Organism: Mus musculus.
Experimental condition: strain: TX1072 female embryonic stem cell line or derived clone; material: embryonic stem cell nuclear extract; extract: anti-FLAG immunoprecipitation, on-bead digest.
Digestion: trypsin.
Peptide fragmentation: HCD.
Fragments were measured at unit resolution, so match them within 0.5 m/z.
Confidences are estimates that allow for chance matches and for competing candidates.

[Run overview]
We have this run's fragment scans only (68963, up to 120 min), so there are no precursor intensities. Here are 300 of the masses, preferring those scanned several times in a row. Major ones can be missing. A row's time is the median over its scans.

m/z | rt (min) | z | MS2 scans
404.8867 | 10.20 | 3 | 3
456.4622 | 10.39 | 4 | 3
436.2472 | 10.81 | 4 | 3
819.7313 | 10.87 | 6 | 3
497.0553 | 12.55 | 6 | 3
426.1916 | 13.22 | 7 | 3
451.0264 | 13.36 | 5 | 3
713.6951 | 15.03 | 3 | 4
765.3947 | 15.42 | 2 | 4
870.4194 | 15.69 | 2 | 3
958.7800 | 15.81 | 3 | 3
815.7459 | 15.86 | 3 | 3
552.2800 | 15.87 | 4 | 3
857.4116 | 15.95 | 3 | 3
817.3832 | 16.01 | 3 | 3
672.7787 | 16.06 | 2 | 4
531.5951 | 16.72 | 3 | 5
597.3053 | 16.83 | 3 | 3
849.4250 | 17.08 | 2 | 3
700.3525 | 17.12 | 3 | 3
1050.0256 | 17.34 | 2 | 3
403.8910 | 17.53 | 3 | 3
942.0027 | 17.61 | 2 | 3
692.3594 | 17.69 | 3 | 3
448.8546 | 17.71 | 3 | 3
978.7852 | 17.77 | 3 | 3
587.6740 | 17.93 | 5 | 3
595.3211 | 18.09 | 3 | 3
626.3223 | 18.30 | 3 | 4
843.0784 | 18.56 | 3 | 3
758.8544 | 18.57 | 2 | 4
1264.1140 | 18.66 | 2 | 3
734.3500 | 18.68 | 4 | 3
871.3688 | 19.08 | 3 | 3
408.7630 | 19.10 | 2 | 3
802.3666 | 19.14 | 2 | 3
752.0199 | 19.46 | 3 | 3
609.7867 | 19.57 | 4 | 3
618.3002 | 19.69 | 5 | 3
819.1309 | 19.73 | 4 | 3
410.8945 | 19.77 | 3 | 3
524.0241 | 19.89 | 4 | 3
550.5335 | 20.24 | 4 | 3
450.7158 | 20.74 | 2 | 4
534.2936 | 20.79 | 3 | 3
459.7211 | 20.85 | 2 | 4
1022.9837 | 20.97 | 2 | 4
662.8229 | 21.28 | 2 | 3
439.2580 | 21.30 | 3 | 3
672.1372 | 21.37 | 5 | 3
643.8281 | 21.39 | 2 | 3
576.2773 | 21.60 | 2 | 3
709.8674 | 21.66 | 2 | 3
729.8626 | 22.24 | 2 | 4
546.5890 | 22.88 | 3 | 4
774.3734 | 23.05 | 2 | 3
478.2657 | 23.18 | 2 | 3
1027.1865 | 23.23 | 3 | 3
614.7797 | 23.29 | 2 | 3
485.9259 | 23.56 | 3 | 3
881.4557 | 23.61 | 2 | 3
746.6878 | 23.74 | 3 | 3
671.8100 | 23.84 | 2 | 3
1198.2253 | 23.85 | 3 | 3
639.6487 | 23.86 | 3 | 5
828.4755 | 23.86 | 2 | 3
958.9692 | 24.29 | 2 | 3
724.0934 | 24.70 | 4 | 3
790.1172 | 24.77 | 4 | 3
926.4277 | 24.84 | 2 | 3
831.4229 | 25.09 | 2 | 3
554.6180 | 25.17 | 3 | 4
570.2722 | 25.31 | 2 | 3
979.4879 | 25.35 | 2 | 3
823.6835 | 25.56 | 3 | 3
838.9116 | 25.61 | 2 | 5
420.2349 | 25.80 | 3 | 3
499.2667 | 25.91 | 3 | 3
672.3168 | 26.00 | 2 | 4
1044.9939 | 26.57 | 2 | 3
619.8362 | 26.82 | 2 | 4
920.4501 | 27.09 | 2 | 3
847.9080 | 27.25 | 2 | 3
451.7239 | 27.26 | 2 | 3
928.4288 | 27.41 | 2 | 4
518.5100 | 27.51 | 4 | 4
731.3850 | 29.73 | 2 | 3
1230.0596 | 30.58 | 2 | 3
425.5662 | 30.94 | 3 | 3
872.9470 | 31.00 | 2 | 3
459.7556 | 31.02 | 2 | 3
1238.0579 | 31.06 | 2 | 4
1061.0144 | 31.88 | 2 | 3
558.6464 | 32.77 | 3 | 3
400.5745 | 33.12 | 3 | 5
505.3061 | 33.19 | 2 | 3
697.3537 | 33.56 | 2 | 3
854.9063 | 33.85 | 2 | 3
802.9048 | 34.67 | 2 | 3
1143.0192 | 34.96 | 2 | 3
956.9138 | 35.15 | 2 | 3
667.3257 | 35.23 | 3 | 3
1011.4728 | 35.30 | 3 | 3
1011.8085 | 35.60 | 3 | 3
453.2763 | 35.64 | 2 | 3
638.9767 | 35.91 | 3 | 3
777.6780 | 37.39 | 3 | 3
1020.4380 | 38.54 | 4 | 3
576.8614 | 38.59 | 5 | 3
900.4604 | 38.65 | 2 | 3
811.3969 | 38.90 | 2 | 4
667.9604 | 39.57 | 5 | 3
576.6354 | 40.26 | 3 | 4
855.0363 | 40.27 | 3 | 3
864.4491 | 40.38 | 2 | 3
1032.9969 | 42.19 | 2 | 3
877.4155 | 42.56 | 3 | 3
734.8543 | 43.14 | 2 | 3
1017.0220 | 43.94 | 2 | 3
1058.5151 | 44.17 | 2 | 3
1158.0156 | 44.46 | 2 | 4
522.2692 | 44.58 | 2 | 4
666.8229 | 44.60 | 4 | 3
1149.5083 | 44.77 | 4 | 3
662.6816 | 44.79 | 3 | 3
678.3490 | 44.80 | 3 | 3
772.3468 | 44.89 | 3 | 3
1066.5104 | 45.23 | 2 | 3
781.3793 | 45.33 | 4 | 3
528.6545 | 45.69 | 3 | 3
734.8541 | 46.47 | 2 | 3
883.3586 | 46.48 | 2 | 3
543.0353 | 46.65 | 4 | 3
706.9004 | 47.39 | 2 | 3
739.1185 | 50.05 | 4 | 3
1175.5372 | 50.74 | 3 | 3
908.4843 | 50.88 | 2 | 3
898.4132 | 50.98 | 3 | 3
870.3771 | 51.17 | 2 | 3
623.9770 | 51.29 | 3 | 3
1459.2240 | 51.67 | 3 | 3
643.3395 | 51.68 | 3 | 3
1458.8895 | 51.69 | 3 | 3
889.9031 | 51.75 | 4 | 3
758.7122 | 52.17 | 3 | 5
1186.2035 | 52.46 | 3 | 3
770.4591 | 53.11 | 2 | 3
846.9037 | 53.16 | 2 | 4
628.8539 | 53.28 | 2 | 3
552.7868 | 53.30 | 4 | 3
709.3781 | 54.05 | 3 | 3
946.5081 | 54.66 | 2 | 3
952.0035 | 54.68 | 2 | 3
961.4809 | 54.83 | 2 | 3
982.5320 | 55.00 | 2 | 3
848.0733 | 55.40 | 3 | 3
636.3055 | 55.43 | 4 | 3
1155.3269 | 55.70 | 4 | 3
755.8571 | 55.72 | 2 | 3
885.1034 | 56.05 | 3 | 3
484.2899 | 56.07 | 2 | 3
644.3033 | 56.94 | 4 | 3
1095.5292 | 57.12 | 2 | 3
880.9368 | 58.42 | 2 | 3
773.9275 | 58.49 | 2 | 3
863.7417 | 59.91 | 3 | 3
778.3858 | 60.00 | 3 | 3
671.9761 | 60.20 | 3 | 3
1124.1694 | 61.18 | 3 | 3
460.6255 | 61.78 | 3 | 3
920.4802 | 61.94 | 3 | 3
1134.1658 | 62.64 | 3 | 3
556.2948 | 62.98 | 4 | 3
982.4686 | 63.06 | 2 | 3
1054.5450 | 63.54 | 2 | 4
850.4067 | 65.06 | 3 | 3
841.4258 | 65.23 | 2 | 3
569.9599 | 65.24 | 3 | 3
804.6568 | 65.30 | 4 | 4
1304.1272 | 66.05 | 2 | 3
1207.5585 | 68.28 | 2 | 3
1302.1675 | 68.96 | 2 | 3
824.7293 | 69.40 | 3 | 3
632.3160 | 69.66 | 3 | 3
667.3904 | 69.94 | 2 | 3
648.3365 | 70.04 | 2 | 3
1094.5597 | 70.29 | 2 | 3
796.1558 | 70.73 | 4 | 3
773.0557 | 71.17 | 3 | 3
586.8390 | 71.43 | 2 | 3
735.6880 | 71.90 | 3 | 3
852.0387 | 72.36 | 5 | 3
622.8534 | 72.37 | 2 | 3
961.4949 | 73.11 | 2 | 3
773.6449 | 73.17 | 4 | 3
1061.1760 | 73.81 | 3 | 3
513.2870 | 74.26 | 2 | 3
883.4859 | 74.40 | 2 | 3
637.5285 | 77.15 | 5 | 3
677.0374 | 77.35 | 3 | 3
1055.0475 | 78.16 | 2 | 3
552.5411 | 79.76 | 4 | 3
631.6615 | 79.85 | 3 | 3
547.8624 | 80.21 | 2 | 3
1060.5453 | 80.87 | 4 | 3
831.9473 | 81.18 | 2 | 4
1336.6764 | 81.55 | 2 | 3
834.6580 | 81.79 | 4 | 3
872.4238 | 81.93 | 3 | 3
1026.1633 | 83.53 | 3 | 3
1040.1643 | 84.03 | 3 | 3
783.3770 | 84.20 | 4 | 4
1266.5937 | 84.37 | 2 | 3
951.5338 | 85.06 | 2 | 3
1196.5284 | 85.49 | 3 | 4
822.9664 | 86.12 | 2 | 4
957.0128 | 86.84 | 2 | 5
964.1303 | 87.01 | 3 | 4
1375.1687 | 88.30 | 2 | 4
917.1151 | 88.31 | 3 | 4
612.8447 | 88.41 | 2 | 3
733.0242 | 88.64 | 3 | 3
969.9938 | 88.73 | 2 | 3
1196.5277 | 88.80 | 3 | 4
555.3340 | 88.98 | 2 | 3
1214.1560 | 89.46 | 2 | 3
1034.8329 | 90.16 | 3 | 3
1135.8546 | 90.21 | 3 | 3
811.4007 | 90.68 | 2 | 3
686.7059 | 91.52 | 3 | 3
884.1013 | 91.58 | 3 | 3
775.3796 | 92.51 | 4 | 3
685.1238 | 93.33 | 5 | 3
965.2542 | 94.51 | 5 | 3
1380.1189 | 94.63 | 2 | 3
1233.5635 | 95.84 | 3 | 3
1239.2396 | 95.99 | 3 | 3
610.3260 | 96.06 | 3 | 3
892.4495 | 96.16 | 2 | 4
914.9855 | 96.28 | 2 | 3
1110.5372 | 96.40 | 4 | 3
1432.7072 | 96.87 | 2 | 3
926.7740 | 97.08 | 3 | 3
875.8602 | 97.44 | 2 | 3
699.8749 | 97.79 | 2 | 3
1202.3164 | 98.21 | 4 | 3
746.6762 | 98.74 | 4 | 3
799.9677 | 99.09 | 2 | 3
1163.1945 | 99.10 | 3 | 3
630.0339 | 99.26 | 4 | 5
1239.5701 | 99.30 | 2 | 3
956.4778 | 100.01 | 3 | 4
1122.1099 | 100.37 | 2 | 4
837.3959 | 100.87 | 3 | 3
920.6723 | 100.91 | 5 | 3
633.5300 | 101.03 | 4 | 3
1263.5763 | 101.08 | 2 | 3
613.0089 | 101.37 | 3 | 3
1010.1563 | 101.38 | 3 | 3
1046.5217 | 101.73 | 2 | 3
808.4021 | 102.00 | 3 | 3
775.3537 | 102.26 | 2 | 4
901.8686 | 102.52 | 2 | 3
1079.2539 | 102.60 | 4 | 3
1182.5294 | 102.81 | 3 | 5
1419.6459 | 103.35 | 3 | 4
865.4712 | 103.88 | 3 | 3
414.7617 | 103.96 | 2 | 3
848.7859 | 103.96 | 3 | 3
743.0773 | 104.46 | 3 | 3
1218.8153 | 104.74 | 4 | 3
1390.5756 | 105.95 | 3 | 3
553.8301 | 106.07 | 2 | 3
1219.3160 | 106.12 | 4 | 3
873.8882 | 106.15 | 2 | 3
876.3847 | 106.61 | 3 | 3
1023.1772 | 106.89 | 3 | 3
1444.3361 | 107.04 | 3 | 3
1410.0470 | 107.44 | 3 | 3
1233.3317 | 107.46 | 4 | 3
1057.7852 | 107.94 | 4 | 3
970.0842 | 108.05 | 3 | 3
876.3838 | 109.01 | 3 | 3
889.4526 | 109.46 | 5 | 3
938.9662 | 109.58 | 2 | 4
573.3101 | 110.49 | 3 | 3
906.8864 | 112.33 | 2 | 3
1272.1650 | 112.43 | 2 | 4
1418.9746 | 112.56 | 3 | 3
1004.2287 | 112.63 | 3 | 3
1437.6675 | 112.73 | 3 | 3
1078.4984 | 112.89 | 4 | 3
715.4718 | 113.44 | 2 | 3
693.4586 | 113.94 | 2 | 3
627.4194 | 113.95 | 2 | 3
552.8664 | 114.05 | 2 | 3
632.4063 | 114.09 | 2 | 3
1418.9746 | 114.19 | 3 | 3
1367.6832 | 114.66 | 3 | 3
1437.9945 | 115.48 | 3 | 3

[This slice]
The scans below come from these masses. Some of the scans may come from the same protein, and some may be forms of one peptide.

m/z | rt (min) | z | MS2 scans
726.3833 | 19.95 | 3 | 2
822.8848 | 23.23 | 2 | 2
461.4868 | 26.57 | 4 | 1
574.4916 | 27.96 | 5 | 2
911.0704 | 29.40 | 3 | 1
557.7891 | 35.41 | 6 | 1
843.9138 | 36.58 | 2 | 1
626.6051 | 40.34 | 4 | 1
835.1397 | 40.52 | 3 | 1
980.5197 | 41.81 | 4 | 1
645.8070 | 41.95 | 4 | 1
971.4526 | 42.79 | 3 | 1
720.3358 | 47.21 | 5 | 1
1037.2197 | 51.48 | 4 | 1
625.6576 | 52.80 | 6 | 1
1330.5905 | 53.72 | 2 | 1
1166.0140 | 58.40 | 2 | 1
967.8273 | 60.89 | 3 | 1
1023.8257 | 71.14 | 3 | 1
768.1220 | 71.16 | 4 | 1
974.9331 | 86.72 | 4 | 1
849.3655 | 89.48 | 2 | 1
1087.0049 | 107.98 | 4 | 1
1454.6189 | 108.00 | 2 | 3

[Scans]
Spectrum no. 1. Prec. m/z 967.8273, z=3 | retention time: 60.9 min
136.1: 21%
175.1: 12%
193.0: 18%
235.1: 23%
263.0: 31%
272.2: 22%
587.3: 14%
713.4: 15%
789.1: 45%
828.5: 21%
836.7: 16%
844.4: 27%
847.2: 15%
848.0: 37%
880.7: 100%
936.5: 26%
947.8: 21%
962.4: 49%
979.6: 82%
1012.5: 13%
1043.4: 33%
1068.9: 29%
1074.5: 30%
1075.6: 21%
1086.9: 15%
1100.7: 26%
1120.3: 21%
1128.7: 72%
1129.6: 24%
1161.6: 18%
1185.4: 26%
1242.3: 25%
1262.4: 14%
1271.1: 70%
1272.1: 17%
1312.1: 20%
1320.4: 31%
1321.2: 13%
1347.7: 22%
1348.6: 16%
Fragment matches: 880.7 y24+++ | 1128.7 y20++ | 1271.1 y23++ | 1043.4 y9 or y18++ | 1320.4 y24++ | 263.0 b2 | 1074.5 a11 | 1185.4 y21++ | 1242.3 y22++ | 235.1 a2 | 136.1 immonium Y | 836.7 y14++ | 587.3 y5-H2O | 175.1 y1
Best match: VYVGNLGNNGNKTELERAFGYYGPLR, 0.90
Source protein: Serine/arginine-rich splicing factor 3 (Srsf3, P84104)

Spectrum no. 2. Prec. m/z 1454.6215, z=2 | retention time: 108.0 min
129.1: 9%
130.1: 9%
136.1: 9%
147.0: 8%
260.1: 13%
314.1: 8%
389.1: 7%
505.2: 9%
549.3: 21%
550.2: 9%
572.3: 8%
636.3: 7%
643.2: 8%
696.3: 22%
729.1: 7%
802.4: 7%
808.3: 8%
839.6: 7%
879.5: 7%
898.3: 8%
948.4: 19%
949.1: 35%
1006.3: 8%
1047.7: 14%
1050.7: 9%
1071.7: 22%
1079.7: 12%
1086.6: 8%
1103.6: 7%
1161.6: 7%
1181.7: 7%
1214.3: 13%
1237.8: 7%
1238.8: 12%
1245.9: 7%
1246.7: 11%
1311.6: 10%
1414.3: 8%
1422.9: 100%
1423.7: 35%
Fragment matches: 696.3 y6 | 549.3 y5 | 948.4 y16++ | 260.1 y2 | 1214.3 b10-NH3 | 1079.7 y18++ | 1311.6 y11 | 136.1 immonium Y | 505.2 b4 | 550.2 y5 iso1 | 130.1 y1-NH3 | 129.1 y1-H2O | 1050.7 b17++ | 898.3 b7 | 147.0 y1 | 1006.3 y17++ | 1086.6 y9 | 636.3 b5 | 839.6 y14++ | 389.1 y3
Best match: [Acetyl]-MEDSMDM[Oxidation]DMSPLRPQNYLFGCELK, 0.65; alternatively [Acetyl]-MEDSM[Oxidation]DMDMSPLRPQNYLFGCELK, 0.25
The peaks do not settle the modification site.
Source protein: Nucleophosmin (Npm1, Q61937)

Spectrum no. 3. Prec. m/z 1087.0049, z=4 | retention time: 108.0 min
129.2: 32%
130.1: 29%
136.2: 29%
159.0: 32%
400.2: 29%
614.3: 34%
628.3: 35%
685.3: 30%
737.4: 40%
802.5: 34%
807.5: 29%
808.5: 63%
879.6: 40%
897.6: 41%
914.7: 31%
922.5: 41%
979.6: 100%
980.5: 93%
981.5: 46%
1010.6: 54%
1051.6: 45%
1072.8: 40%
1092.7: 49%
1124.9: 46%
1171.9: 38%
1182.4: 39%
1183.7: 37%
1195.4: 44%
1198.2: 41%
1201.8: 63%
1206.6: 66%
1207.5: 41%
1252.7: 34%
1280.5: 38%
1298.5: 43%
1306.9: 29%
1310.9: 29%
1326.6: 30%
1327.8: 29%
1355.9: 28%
Fragment matches: 979.6 y9 | 1206.6 y11 | 808.5 b8-H2O | 1010.6 b10 | 1092.7 y10 | 897.6 b9 | 1207.5 y11 iso1 | 922.5 y8 | 879.6 b9-H2O | 159.0 immonium W | 129.2 y1-H2O | 807.5 y7
Best match: TASIKPEVALLDTQDMENMSDDDGWEFVNLGDQQSFGIK selected as M+1, 0.45; alternatively TASIKPEVALLDTQDMENMSDDDGWEFVN[Deamidated]LGDQQSFGIK, 0.05
Either deamidation, or the instrument picked a heavier isotope.
Source protein: Importin-5 (Ipo5, Q8BKC5), if the peptide is right

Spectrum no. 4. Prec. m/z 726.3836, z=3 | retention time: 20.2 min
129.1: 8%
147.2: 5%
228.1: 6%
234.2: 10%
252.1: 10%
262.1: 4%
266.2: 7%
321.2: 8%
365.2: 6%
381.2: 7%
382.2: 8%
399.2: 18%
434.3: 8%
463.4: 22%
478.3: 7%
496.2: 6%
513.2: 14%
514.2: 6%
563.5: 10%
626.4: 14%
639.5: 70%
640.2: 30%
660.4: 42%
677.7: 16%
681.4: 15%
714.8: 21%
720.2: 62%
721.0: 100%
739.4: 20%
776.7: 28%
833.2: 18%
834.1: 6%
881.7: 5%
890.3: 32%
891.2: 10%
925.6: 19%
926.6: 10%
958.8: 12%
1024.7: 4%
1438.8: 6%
Fragment matches: 639.5 y17+++ | 720.2 y13++ | 660.4 y6 | 890.3 y16++ | 776.7 y14++ | 463.4 y8++ | 739.4 b6 | 925.6 y8 | 399.2 b3 | 833.2 y15++ | 677.7 y18+++ or b18+++ | 513.2 b4 | 626.4 b5 | 958.8 y17++ | 563.5 y10++ | 234.2 y2 | 926.6 y8 iso1 | 321.2 y3 | 129.1 y1-H2O | 382.2 b3-NH3 | 434.3 y4 | 381.2 b3-H2O | 1438.8 y13 | 496.2 b4-NH3 | 514.2 b4 iso1 | 147.2 y1 | 1024.7 y9 | 262.1 b2
Best match: FNHNLLPSETVHKPELSSK, 0.99
Source protein: Tight junction protein 1 (Tjp1, P39447)

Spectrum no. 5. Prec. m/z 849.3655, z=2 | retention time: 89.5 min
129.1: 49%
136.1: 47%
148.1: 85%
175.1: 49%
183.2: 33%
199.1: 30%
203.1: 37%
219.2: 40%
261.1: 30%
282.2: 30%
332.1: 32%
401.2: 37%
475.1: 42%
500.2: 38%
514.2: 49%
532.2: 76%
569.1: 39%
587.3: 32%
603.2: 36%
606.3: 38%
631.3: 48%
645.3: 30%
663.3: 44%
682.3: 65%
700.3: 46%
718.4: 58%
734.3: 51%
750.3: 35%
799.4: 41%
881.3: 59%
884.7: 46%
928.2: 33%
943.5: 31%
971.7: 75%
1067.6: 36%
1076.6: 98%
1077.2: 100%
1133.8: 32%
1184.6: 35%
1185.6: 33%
Fragment matches: 148.1 y1 | 532.2 b5 | 881.3 y8 | 718.4 b7 | 175.1 a2 | 631.3 b6 | 700.3 b7-H2O | 799.4 b8-H2O | 219.2 y2 | 203.1 b2 | 401.2 b4-H2O | 1067.6 y10 | 750.3 y7 | 332.1 b3
Best match: AMESLVSVMTDEEGAE, 0.99
Source protein: Dystrophin Dp71b (Dmd, A0A023ZT56)

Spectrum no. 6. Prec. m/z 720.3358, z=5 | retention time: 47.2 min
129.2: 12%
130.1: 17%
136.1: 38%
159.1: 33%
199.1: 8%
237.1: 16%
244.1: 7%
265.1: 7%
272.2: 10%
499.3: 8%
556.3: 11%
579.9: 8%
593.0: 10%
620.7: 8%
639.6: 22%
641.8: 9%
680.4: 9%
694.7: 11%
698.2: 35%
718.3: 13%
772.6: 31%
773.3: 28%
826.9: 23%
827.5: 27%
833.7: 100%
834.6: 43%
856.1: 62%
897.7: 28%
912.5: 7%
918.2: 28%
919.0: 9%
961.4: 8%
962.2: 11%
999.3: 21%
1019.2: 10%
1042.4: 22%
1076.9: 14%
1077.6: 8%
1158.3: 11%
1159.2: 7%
Fragment matches: 833.7 y13++ | 856.1 y20+++ | 136.1 immonium Y | 159.1 immonium W | 772.6 y18+++ | 918.2 y21+++ | 897.7 y14++ | 826.9 y19+++ | 639.6 y10++ | 1076.9 y17++ | 718.3 y17+++ | 1158.3 y18++ | 272.2 y2 | 1019.2 y16++ | 961.4 y15++
Best match: IPTYEDQWSYYDDKQPYQPRPFENQHPR, 0.90
Source protein: Tight junction protein 1 (Tjp1, P39447)

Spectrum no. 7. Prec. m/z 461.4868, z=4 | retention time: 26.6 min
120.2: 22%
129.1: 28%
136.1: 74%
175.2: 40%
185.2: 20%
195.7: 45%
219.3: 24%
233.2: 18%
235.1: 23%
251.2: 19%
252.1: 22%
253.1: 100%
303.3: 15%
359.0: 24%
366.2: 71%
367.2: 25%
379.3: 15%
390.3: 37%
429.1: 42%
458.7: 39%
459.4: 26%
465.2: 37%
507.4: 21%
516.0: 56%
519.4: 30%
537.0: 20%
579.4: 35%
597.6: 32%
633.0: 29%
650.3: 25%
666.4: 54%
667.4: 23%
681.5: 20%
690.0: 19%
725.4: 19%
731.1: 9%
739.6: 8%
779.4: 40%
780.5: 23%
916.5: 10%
Fragment matches: 253.1 b2 | 136.1 immonium Y | 366.2 b3 | 516.0 y8++ | 666.4 y5 | 195.7 y3++ | 779.4 y6 | 175.2 y1 | 458.7 y7++ | 390.3 y3 | 465.2 b4 | 579.4 b5 | 597.6 y9++ | 519.4 y4 | 633.0 y10++ | 367.2 b3 iso1 | 650.3 b6 | 667.4 y5 iso1 | 780.5 y6 iso1 | 235.1 b2-H2O | 120.2 immonium F | 690.0 y11++ | 233.2 b4++ | 303.3 y2 | 916.5 y7 | 739.6 y12++
Best match: DHLVNAYNHLFESKR, 0.99
Source protein: Peptidyl-prolyl cis-trans isomerase FKBP3 (Fkbp3, Q62446)

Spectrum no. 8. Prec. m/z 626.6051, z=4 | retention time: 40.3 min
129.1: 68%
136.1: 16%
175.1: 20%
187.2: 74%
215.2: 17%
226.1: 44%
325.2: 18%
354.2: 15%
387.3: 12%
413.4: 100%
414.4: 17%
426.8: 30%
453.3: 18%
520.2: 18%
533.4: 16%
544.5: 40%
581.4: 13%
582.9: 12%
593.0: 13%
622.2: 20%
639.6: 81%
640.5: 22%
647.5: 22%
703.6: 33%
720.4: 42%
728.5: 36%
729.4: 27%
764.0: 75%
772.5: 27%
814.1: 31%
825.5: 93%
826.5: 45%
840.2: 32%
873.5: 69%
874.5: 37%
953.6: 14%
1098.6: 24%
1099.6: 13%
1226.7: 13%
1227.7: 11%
Fragment matches: 413.4 y7++ | 825.5 y7 | 639.6 y11++ | 764.0 y19+++ | 187.2 a2 | 873.5 b7 | 826.5 y7 iso1 | 544.5 y14+++ | 874.5 b7 iso1 | 728.5 y6 | 703.6 y12++ | 840.2 b14++ | 426.8 y11+++ | 1098.6 b9 | 647.5 b5 | 175.1 y1 | 622.2 p-H2O++++ | 215.2 b2 | 136.1 immonium Y | 953.6 y8 | 1099.6 b9 iso1 | 593.0 b15+++ | 1226.7 b10 | 387.3 y3 | 1227.7 b10 iso1
Best match: TLYRLPEPQKPQVKPPEDIVR, 0.99
Source protein: Tight junction protein 1 (Tjp1, P39447)

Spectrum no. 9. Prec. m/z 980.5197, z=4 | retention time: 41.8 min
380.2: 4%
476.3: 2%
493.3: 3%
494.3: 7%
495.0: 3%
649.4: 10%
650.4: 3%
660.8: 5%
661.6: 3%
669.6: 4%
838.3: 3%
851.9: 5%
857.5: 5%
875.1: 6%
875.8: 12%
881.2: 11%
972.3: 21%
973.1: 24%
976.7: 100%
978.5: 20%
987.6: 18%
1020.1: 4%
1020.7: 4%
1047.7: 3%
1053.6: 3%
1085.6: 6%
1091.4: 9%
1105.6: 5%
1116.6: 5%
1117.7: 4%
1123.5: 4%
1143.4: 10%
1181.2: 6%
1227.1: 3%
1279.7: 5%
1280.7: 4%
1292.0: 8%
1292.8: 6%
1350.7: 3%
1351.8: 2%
Fragment matches: 972.3 b26-H2O+++ | 978.5 b26+++ | 987.6 y8 | 881.2 b24+++ | 1143.4 y30+++ | 649.4 y5 | 494.3 y8++ | 1279.7 y10 | 1116.6 y9 | 1280.7 y10 iso1 | 380.2 b3 | 669.6 b12++ | 1117.7 y9 iso1 | 1350.7 y11 | 650.4 y5 iso1 | 493.3 b4 | 476.3 b4-NH3 | 1351.8 y11 iso1
Best match: QNHILKQPALGHPGQRPDKEPNLAYEPQLPYIEK, 0.90
Source protein: Tight junction protein 1 (Tjp1, P39447)

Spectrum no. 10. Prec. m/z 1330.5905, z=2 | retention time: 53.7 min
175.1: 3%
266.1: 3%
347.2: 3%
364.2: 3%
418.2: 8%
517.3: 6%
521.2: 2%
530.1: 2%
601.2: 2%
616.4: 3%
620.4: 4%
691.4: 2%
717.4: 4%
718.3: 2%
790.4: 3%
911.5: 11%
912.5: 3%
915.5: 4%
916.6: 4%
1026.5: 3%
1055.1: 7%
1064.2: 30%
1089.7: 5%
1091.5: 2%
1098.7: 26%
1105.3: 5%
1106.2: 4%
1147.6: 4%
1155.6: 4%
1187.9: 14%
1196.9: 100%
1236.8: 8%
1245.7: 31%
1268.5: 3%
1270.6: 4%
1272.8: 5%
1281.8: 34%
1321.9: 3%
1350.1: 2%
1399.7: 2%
Fragment matches: 1196.9 y22++ or y23-H3PO4++ | 1281.8 p-H3PO4++ | 1245.7 y23++ | 1064.2 y20++ | 1098.7 y21-H3PO4++ | 1187.9 y22-H2O++ | 911.5 y9 | 1236.8 y23-H2O++ | 418.2 y4 | 1055.1 y20-H2O++ | 517.3 y5 | 717.4 y7 | 1147.6 y21++ | 1155.6 y11 | 1270.6 y12 | 620.4 b7-H3PO4 | 912.5 y9 iso1 | 1026.5 y10 | 175.1 y1 | 347.2 y3 | 616.4 y6 | 790.4 b9-H3PO4 | 691.4 b8-H3PO4 | 718.3 b7 | 1399.7 y13
Best match: AVPVS[Phospho]PSAVEEDEDEDGHTVVATAR, 0.85; alternatively AVPVSPS[Phospho]AVEEDEDEDGHTVVATAR, 0.10
The peaks do not settle the modification site.
Source protein: Tight junction protein 1 (Tjp1, P39447)

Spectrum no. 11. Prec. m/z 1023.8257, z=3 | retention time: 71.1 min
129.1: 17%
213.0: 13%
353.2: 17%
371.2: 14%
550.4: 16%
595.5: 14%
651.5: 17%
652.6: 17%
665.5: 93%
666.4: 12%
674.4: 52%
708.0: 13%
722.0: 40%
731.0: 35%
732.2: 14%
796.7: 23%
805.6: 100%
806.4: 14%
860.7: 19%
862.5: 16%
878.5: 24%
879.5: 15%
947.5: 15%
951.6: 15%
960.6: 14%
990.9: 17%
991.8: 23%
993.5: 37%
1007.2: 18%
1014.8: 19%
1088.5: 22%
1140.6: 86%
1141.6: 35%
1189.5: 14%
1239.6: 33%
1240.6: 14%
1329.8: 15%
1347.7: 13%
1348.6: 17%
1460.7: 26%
Fragment matches: 805.6 y15++ | 665.5 b12-H2O++ | 1140.6 y10 | 674.4 b12++ | 993.5 y9 | 731.0 b13++ | 1141.6 y10 iso1 | 1239.6 y11 | 1460.7 b13 | 878.5 y8 | 991.8 y19++ | 1088.5 b9 | 129.1 y1-H2O | 550.4 y5 | 879.5 y8 iso1 | 1240.6 y11 iso1 | 595.5 b10++ | 1189.5 b10 | 1347.7 b12
Best match: KGDVVHCWYTGTLPDGTVFDTNIQTSSK, 0.90
Source protein: Peptidyl-prolyl cis-trans isomerase FKBP3 (Fkbp3, Q62446)

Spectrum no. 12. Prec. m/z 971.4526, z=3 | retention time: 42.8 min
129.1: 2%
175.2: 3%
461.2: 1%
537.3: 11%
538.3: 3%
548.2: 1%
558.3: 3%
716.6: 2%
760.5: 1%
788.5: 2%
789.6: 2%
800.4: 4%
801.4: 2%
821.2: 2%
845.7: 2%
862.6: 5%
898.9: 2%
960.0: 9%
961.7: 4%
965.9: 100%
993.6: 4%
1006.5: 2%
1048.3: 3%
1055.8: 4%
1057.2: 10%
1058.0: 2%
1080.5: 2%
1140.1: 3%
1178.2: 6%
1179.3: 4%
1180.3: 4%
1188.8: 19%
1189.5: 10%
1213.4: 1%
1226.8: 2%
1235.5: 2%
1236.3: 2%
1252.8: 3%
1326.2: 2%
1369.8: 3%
Fragment matches: 965.9 p-H2O+++ | 1188.8 b20++ | 537.3 y4 | 1057.2 y17++ | 1178.2 y19++ | 862.6 b14++ | 800.4 b7 | 175.2 y1 | 538.3 y4 iso1 | 1252.8 b21++ | 558.3 b5 | 1369.8 b23++ | 1080.5 b18++ | 716.6 b12++ | 801.4 b7 iso1
Best match: QASRDLEQPSYRYEVSSYTDQFSR, 0.90
Source protein: Tight junction protein 1 (Tjp1, P39447)

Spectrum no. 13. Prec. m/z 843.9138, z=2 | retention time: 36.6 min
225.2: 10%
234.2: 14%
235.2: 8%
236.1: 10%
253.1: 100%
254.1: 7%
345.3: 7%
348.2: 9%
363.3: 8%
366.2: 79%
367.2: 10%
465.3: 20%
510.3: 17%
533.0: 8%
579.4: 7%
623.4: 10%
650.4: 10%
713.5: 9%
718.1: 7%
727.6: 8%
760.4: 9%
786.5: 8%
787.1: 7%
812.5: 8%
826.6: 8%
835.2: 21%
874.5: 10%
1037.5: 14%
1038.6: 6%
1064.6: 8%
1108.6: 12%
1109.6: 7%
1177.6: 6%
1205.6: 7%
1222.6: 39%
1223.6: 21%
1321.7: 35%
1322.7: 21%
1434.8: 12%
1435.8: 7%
Relative to scan 7, the neutral mass is about 156.11 Da lighter. The peaks in common include that scan's b2, b3, b4, b5 and b6. Moved by the same mass: scan 7's y3 to 234.2 (y2 here), y4 to 363.3 (y3 here), y5 to 510.3 (y4 here), y6 to 623.4 (y5 here), y7 to 760.4 (y6 here).
Fragment matches: 253.1 b2 | 366.2 b3 | 1222.6 y10 | 1321.7 y11 | 835.2 p-H2O++ | 1223.6 y10 iso1 | 1322.7 y11 iso1 | 465.3 b4 | 510.3 y4 | 1037.5 y8 | 234.2 y2 | 1434.8 y12 | 1108.6 y9 | 650.4 b6 | 236.1 b2-NH3 | 874.5 y7 | 225.2 a2 | 623.4 y5 | 367.2 b3 iso1 | 760.4 y6 | 348.2 b3-H2O | 786.5 y13++ | 533.0 b9++ | 727.6 b12++ | 363.3 y3 | 1064.6 b9 | 579.4 b5 | 1109.6 y9 iso1 | 1205.6 y10-NH3 | 345.3 y3-H2O | 718.1 y12++ | 1177.6 b10 | 1038.6 y8 iso1
Best match: DHLVNAYNHLFESK, 0.99
Source protein: Peptidyl-prolyl cis-trans isomerase FKBP3 (Fkbp3, Q62446)

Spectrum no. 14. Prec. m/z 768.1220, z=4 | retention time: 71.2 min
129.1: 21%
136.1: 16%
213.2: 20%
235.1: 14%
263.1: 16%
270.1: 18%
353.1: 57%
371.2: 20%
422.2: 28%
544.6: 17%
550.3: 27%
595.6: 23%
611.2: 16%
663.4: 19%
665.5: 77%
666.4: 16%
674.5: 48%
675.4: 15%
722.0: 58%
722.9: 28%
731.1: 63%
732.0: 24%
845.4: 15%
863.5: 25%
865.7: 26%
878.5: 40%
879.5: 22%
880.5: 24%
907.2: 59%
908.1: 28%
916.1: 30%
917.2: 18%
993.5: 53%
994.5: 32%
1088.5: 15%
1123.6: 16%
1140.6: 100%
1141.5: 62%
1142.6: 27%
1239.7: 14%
Same neutral mass as scan 11, in a different charge state and at about the same time. Shared peaks include scan 11's b10++, b12++, b13++, y5, y8, y9, y10 and y11.
Fragment matches: 1140.6 y10 | 731.1 b13++ | 1141.5 y10 iso1 | 907.2 b17-H2O++ | 993.5 y9 | 674.5 b12++ | 878.5 y8 | 994.5 y9 iso1 | 916.1 b17++ | 422.2 y4 | 550.3 y5 | 865.7 b16++ | 595.6 b10++ | 879.5 y8 iso1 | 129.1 y1-H2O | 663.4 y6 | 136.1 immonium Y | 1123.6 y10-NH3 | 611.2 b17+++ | 1088.5 b9 | 1239.7 y11
Best match: KGDVVHCWYTGTLPDGTVFDTNIQTSSK, 0.99
Source protein: Peptidyl-prolyl cis-trans isomerase FKBP3 (Fkbp3, Q62446)

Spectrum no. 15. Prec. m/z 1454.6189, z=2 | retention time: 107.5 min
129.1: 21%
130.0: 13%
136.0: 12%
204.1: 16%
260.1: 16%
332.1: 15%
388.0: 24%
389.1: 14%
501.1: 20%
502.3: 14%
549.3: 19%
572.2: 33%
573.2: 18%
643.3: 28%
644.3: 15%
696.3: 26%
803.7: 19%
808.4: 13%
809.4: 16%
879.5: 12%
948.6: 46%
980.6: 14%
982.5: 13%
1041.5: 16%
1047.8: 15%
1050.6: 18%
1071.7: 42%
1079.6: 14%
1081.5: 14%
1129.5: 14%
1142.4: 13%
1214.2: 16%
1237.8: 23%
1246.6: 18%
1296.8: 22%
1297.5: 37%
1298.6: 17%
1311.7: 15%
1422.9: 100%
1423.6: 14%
Fragment matches: 948.6 y16++ | 1071.7 y18++ | 696.3 y6 | 129.1 y1-H2O | 549.3 y5 | 1050.6 b17++ | 1246.6 y21++ | 260.1 y2 | 809.4 y7 | 1311.7 y11 | 136.0 immonium Y
Best match: [Acetyl]-MEDSM[Oxidation]DMDMSPLRPQNYLFGCELK, 0.30; alternatively [Acetyl]-MEDSMDM[Oxidation]DMSPLRPQNYLFGCELK, 0.25; alternatively [Acetyl]-M[Oxidation]EDSMDMDMSPLRPQNYLFGCELK, 0.20; alternatively [Acetyl]-MEDSMDMDM[Oxidation]SPLRPQNYLFGCELK, 0.10
The peaks do not settle the modification site.
Source protein: Nucleophosmin (Npm1, Q61937)

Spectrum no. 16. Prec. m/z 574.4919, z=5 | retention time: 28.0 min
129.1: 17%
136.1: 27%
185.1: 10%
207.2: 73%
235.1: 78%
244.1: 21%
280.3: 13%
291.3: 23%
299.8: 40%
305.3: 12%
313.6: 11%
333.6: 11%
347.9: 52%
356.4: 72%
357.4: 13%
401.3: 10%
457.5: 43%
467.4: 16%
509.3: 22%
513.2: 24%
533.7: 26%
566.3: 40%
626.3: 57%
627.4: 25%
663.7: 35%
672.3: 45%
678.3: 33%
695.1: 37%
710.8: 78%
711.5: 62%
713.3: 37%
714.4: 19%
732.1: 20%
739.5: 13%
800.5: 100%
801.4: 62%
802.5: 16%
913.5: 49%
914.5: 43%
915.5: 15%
Against scan 4, this peptide measures about 691.29 Da heavier. The peaks in common include that scan's b4, b5 and b6.
Fragment matches: 626.3 b5 | 627.4 b5 iso1 | 513.2 b4 | 244.1 y2 or b2-H2O | 129.1 y1-H2O | 739.5 b6 | 305.3 y5++
Best match: FNHNLLPSETVHKPELSSKTPTS[Phospho]PK, 0.75; alternatively FNHNLLPSETVHKPELSSKT[Phospho]PTSPK, 0.10; alternatively FNHNLLPSETVHKPELSS[Phospho]KTPTSPK, 0.05; alternatively FNHNLLPSETVHKPELS[Phospho]SKTPTSPK, 0.05
The peaks do not settle the modification site.
Source protein: Tight junction protein 1 (Tjp1, P39447)

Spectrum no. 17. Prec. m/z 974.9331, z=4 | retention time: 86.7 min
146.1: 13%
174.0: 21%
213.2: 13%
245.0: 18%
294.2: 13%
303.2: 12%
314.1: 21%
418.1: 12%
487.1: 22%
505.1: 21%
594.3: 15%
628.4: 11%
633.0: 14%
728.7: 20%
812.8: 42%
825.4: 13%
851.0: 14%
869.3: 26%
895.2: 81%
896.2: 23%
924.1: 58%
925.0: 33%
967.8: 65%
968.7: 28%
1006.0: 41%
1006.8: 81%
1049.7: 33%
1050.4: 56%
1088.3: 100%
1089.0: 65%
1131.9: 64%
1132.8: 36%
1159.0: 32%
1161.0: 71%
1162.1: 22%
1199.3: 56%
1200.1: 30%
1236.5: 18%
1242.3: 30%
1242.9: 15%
Fragment matches: 1088.3 y27+++ | 895.2 y22+++ | 967.8 y24+++ | 1131.9 y28+++ | 924.1 y23+++ | 1199.3 y30+++ | 1006.0 y25+++ | 1049.7 y26+++ | 1159.0 y19++ | 1242.3 y31+++ | 487.1 b4-H2O | 505.1 b4 | 174.0 b1 | 1236.5 y20++ or y31-NH3+++ | 594.3 y4 | 633.0 y10++ | 851.0 y14++ | 146.1 a1 | 294.2 y2 | 303.2 b2 | 418.1 b3
Best match: [Acetyl]-MEDSMDMDMSPLRPQNYLFGCELKADKDYHFK, 0.99
Source protein: Nucleophosmin (Npm1, Q61937)

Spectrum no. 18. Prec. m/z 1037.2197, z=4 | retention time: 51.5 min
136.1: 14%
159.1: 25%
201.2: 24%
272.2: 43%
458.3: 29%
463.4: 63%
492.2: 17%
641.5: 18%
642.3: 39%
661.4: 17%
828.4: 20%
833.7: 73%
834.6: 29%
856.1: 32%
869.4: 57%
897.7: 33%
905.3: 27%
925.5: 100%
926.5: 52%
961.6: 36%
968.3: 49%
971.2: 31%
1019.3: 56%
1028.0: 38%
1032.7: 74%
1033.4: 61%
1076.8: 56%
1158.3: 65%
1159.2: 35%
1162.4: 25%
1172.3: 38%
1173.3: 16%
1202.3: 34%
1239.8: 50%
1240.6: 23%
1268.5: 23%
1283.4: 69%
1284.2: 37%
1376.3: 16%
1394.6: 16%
Fragment matches: 1032.7 p-H2O++++ | 1283.4 y20++ | 1158.3 y18++ | 1019.3 y16++ | 1076.8 y17++ | 272.2 y2 | 856.1 y20+++ | 159.1 immonium W | 661.4 b5 | 1394.6 b11 | 136.1 immonium Y
Best match: FEDRIPTYEDQWSYYDDKQPYQPRPFEN[Deamidated]QHPR, 0.20; alternatively FEDRIPTYEDQWSYYDDKQPYQPRPFENQHPR selected as M+1, 0.15; alternatively FEDRIPTYEDQWSYYDDKQPYQPRPFENQ[Deamidated]HPR, 0.15; alternatively FEDRIPTYEDQWSYYDDKQPYQ[Deamidated]PRPFENQHPR, 0.15
Source protein: Tight junction protein 1 (Tjp1, P39447), if the peptide is right

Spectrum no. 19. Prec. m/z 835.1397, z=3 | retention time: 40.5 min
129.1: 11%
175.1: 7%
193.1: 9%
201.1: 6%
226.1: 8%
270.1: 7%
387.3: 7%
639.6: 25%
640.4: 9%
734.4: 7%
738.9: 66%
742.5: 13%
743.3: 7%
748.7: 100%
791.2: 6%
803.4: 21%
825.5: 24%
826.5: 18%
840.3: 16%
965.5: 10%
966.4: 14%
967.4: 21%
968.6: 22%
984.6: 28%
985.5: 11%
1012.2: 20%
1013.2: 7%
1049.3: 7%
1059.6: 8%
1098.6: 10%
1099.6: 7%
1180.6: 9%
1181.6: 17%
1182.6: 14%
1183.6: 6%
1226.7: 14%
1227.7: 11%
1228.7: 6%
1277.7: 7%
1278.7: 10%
Same neutral mass as scan 8, at another charge and at about the same time. The peaks in common include scan 8's b9, b10, b14++, y1, y3, y7 and y11++.
Fragment matches: 639.6 y11++ | 825.5 y7 | 840.3 b14++ | 1226.7 b10 | 1227.7 b10 iso1 | 1098.6 b9 | 1180.6 y10 | 1059.6 b18++ | 1277.7 y11 | 387.3 y3 | 1099.6 b9 iso1 | 175.1 y1
Best match: TLYRLPEPQKPQVKPPEDIVR, 0.90
Source protein: Tight junction protein 1 (Tjp1, P39447)

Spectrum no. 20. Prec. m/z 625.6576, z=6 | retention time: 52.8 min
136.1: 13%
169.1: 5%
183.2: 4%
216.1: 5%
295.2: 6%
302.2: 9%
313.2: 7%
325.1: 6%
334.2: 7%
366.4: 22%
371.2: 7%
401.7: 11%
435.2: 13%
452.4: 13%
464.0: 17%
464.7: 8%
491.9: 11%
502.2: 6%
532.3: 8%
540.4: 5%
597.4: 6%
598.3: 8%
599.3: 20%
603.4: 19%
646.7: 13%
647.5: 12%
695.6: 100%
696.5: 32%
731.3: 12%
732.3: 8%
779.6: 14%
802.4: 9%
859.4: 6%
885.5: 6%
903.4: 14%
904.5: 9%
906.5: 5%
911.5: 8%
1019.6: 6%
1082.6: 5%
Fragment matches: 695.6 y13++ | 366.4 b6++ | 603.4 b5 or y5-H2O | 779.6 y15++ | 903.4 b8 | 452.4 b8++ | 136.1 immonium Y | 435.2 b3 | 731.3 b6 | 401.7 b7++ | 491.9 b9-H2O++ | 802.4 b7 | 302.2 b2-H2O or b5++ | 904.5 b8 iso1 | 532.3 b4 | 371.2 y3 | 885.5 b8-H2O | 1082.6 y10 | 216.1 y2-H2O
Best match: RYDPAQATPPPPPLPSQYSQPAPPLSSSSLHIHSK, 0.90
Source protein: Tight junction protein 1 (Tjp1, P39447)

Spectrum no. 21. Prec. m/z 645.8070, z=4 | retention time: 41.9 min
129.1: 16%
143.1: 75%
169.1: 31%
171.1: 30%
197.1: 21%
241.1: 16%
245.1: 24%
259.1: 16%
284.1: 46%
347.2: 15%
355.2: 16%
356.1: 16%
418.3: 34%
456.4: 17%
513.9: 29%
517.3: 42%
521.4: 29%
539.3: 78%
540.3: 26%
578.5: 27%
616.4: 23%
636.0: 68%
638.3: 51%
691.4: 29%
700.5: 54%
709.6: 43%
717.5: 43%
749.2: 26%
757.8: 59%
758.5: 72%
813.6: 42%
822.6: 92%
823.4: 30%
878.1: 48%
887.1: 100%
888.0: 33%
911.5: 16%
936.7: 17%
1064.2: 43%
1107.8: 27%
Relative to scan 10, the neutral mass is about 79.97 Da lighter. Shared peaks include that scan's y3, y4, y5, y6, y7, y9 and y20++. Shifted by that mass, divided by the ion's charge: scan 10's b7 to 638.3, y21++ to 1107.8.
Fragment matches: 887.1 y16++ | 822.6 y15++ | 143.1 a2 | 636.0 y12++ | 757.8 y14++ | 700.5 y13++ | 638.3 b7 | 1064.2 y20++ | 717.5 y7 | 517.3 y5 | 418.3 y4 | 171.1 b2 | 691.4 b8-H2O or y13-H2O++ | 513.9 y10++ | 578.5 y11++ | 1107.8 y21++ | 616.4 y6 | 456.4 y9++ | 936.7 y17++ | 355.2 b8++ | 911.5 y9 | 259.1 y5++ | 347.2 y3
Best match: AVPVSPSAVEEDEDEDGHTVVATAR, 0.99
Source protein: Tight junction protein 1 (Tjp1, P39447)

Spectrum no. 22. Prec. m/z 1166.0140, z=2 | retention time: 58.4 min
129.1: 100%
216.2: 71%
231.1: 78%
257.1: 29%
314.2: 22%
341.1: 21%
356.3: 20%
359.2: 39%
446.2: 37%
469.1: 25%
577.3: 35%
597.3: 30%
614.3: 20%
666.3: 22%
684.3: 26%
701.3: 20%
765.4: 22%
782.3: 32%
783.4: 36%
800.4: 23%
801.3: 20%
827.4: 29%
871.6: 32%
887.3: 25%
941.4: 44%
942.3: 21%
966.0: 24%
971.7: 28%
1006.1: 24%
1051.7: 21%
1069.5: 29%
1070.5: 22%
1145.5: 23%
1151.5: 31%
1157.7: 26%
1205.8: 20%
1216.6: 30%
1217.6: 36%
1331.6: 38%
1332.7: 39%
Fragment matches: 129.1 b2 | 231.1 y2 | 941.4 y8 | 1332.7 y11 iso1 | 359.2 y3 | 1331.6 y11 | 446.2 y4 | 783.4 b9-NH3 | 577.3 y5 | 782.3 b9-H2O | 1216.6 y10 | 597.3 b7-NH3 | 257.1 b3 | 827.4 y7 | 1069.5 y9 | 684.3 b8-NH3 | 887.3 b10 | 800.4 b9 | 314.2 b4 | 1070.5 y9 iso1 | 666.3 y11++ | 942.3 y8 iso1 | 614.3 b7 | 701.3 b8
Best match: GAQGEGNSVSLDFQNSYMSKPD, 0.99
Source protein: Tight junction protein 1 (Tjp1, P39447)

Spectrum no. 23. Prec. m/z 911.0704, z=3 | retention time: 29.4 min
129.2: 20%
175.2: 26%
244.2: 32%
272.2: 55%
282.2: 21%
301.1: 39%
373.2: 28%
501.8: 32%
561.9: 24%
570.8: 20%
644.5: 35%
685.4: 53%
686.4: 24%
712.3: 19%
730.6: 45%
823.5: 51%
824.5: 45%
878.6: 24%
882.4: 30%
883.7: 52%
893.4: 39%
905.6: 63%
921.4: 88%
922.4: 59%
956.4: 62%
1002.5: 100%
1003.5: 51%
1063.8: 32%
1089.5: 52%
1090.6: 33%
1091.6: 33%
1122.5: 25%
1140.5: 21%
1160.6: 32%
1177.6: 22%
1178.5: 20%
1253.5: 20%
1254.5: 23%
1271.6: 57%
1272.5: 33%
Fragment matches: 1002.5 y9 | 905.6 y8 | 956.4 b9 | 1271.6 b12 | 685.4 y6 | 1089.5 y10 | 1003.5 y9 iso1 | 730.6 y14++ | 1272.5 b12 iso1 | 1090.6 y10 iso1 | 1160.6 y11 | 501.8 y9++ | 373.2 y3 | 1122.5 b11-H2O | 561.9 b11-H2O++ | 686.4 y6 iso1 | 1254.5 b12-NH3 | 1140.5 b11 | 129.2 y1-H2O | 570.8 b11++ | 1253.5 b12-H2O | 712.3 a7
Best match: NQDHSASSEPSMPTTASPGYPNTPEK selected as M+1, 0.90
Source protein: Uncharacterized protein (Acer2, Q9CWF9)

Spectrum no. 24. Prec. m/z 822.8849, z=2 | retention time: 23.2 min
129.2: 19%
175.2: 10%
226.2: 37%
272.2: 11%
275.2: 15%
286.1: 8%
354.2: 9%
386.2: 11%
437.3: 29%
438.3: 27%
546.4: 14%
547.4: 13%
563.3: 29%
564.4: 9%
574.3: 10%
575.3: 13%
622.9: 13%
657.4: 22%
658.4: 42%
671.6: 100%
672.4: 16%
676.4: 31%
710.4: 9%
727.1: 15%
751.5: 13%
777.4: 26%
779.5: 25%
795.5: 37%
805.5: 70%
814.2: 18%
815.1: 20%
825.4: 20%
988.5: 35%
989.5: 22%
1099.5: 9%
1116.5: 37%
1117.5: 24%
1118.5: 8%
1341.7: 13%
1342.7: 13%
Fragment matches: 671.6 y10++ | 1116.5 y8 | 988.5 y7 | 563.3 y4 | 779.5 y12++ | 1117.5 y8 iso1 | 657.4 b6 | 989.5 y7 iso1 | 825.4 y6 | 814.2 p-H2O++ | 546.4 y4-NH3 | 622.9 y9++ | 1341.7 y10 | 272.2 y2 | 175.2 y1 or b2 | 1099.5 y8-NH3 | 564.4 y4 iso1 | 286.1 b3-H2O
Best match: SSEPKQYFDQYPR, 0.99
Source protein: Tight junction protein 1 (Tjp1, P39447)

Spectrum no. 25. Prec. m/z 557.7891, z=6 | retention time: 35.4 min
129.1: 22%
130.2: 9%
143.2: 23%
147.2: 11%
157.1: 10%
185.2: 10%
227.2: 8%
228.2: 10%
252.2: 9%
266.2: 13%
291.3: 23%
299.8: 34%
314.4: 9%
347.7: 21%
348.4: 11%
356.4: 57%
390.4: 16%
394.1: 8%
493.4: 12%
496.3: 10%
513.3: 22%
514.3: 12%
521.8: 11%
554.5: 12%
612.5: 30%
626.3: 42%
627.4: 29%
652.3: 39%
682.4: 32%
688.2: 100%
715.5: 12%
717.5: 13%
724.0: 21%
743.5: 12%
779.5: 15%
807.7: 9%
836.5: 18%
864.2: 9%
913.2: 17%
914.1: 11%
Compared with scan 4, this peptide measures about 1164.56 Da heavier. Recurring here: scan 4's b4, b5 and y1.
Fragment matches: 626.3 b5 | 513.3 b4 | 129.1 y1-H2O | 836.5 b7 | 913.2 y16++ | 717.5 y6 | 743.5 y13++ | 147.2 y1 | 496.3 b4-NH3 | 394.1 y7-H3PO4++
Best match: FNHNLLPSETVHKPELSSKTPTS[Phospho]PKTLMK, 0.55; alternatively FNHNLLPSETVHKPELSSKT[Phospho]PTSPKTLMK, 0.15; alternatively FNHNLLPSETVHKPELSS[Phospho]KTPTSPKTLMK, 0.05; alternatively FNHNLLPSETVHKPELS[Phospho]SKTPTSPKTLMK, 0.05
The peaks do not settle the modification site.
Source protein: Tight junction protein 1 (Tjp1, P39447)

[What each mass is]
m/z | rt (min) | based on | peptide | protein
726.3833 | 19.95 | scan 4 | FNHNLLPSETVHKPELSSK | Tjp1
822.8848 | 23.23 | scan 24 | SSEPKQYFDQYPR | Tjp1
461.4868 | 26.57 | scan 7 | DHLVNAYNHLFESKR | Fkbp3
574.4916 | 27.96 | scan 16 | FNHNLLPSETVHKPELSSKTPTS[Phospho]PK (site uncertain) | Tjp1
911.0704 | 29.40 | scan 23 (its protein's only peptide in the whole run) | NQDHSASSEPSMPTTASPGYPNTPEK selected as M+1 | Acer2 (rests on one peptide)
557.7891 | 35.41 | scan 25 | FNHNLLPSETVHKPELSSKTPTS[Phospho]PKTLMK (site uncertain) | Tjp1
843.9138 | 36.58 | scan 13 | DHLVNAYNHLFESK | Fkbp3
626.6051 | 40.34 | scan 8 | TLYRLPEPQKPQVKPPEDIVR | Tjp1
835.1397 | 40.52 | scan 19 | TLYRLPEPQKPQVKPPEDIVR | Tjp1
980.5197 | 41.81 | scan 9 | QNHILKQPALGHPGQRPDKEPNLAYEPQLPYIEK | Tjp1
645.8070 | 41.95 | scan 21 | AVPVSPSAVEEDEDEDGHTVVATAR | Tjp1
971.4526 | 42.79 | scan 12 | QASRDLEQPSYRYEVSSYTDQFSR | Tjp1
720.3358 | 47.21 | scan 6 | IPTYEDQWSYYDDKQPYQPRPFENQHPR | Tjp1
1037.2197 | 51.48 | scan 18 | FEDRIPTYEDQWSYYDDKQPYQPRPFEN[Deamidated]QHPR (only a guess) | Tjp1, if the peptide is right
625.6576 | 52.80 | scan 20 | RYDPAQATPPPPPLPSQYSQPAPPLSSSSLHIHSK | Tjp1
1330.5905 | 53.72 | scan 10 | AVPVS[Phospho]PSAVEEDEDEDGHTVVATAR (site uncertain) | Tjp1
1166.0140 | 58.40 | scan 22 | GAQGEGNSVSLDFQNSYMSKPD | Tjp1
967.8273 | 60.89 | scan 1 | VYVGNLGNNGNKTELERAFGYYGPLR | Srsf3
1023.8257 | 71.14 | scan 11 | KGDVVHCWYTGTLPDGTVFDTNIQTSSK | Fkbp3
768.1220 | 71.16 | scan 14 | KGDVVHCWYTGTLPDGTVFDTNIQTSSK | Fkbp3
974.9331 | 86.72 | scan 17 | [Acetyl]-MEDSMDMDMSPLRPQNYLFGCELKADKDYHFK | Npm1
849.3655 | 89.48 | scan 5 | AMESLVSVMTDEEGAE | Dmd
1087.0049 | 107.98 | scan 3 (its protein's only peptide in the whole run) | TASIKPEVALLDTQDMENMSDDDGWEFVNLGDQQSFGIK selected as M+1 (only a guess) | Ipo5, if the peptide is right (rests on one peptide)
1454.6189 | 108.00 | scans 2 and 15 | [Acetyl]-MEDSMDM[Oxidation]DMSPLRPQNYLFGCELK (site uncertain) | Npm1

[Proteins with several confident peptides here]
- Scans 2, 15 and 17: 2 peptides of Nucleophosmin (Npm1, Q61937). These scans cover residues 1-32 of its 292 residues.
- Scans 4, 6, 8, 9, 10, 12, 16, 19, 20, 21, 22, 24 and 25: 11 peptides of Tight junction protein 1 (Tjp1, P39447). These scans cover residues 1015-1072, 1084-1111, 1184-1196, 1321-1341, 1416-1472, 1545-1573 and 1610-1634 of its 1745 residues. Scan 18 may belong here too.
- Scans 7, 11, 13 and 14: 3 peptides of Peptidyl-prolyl cis-trans isomerase FKBP3 (Fkbp3, Q62446). These scans cover residues 57-71 and 127-154 of its 224 residues.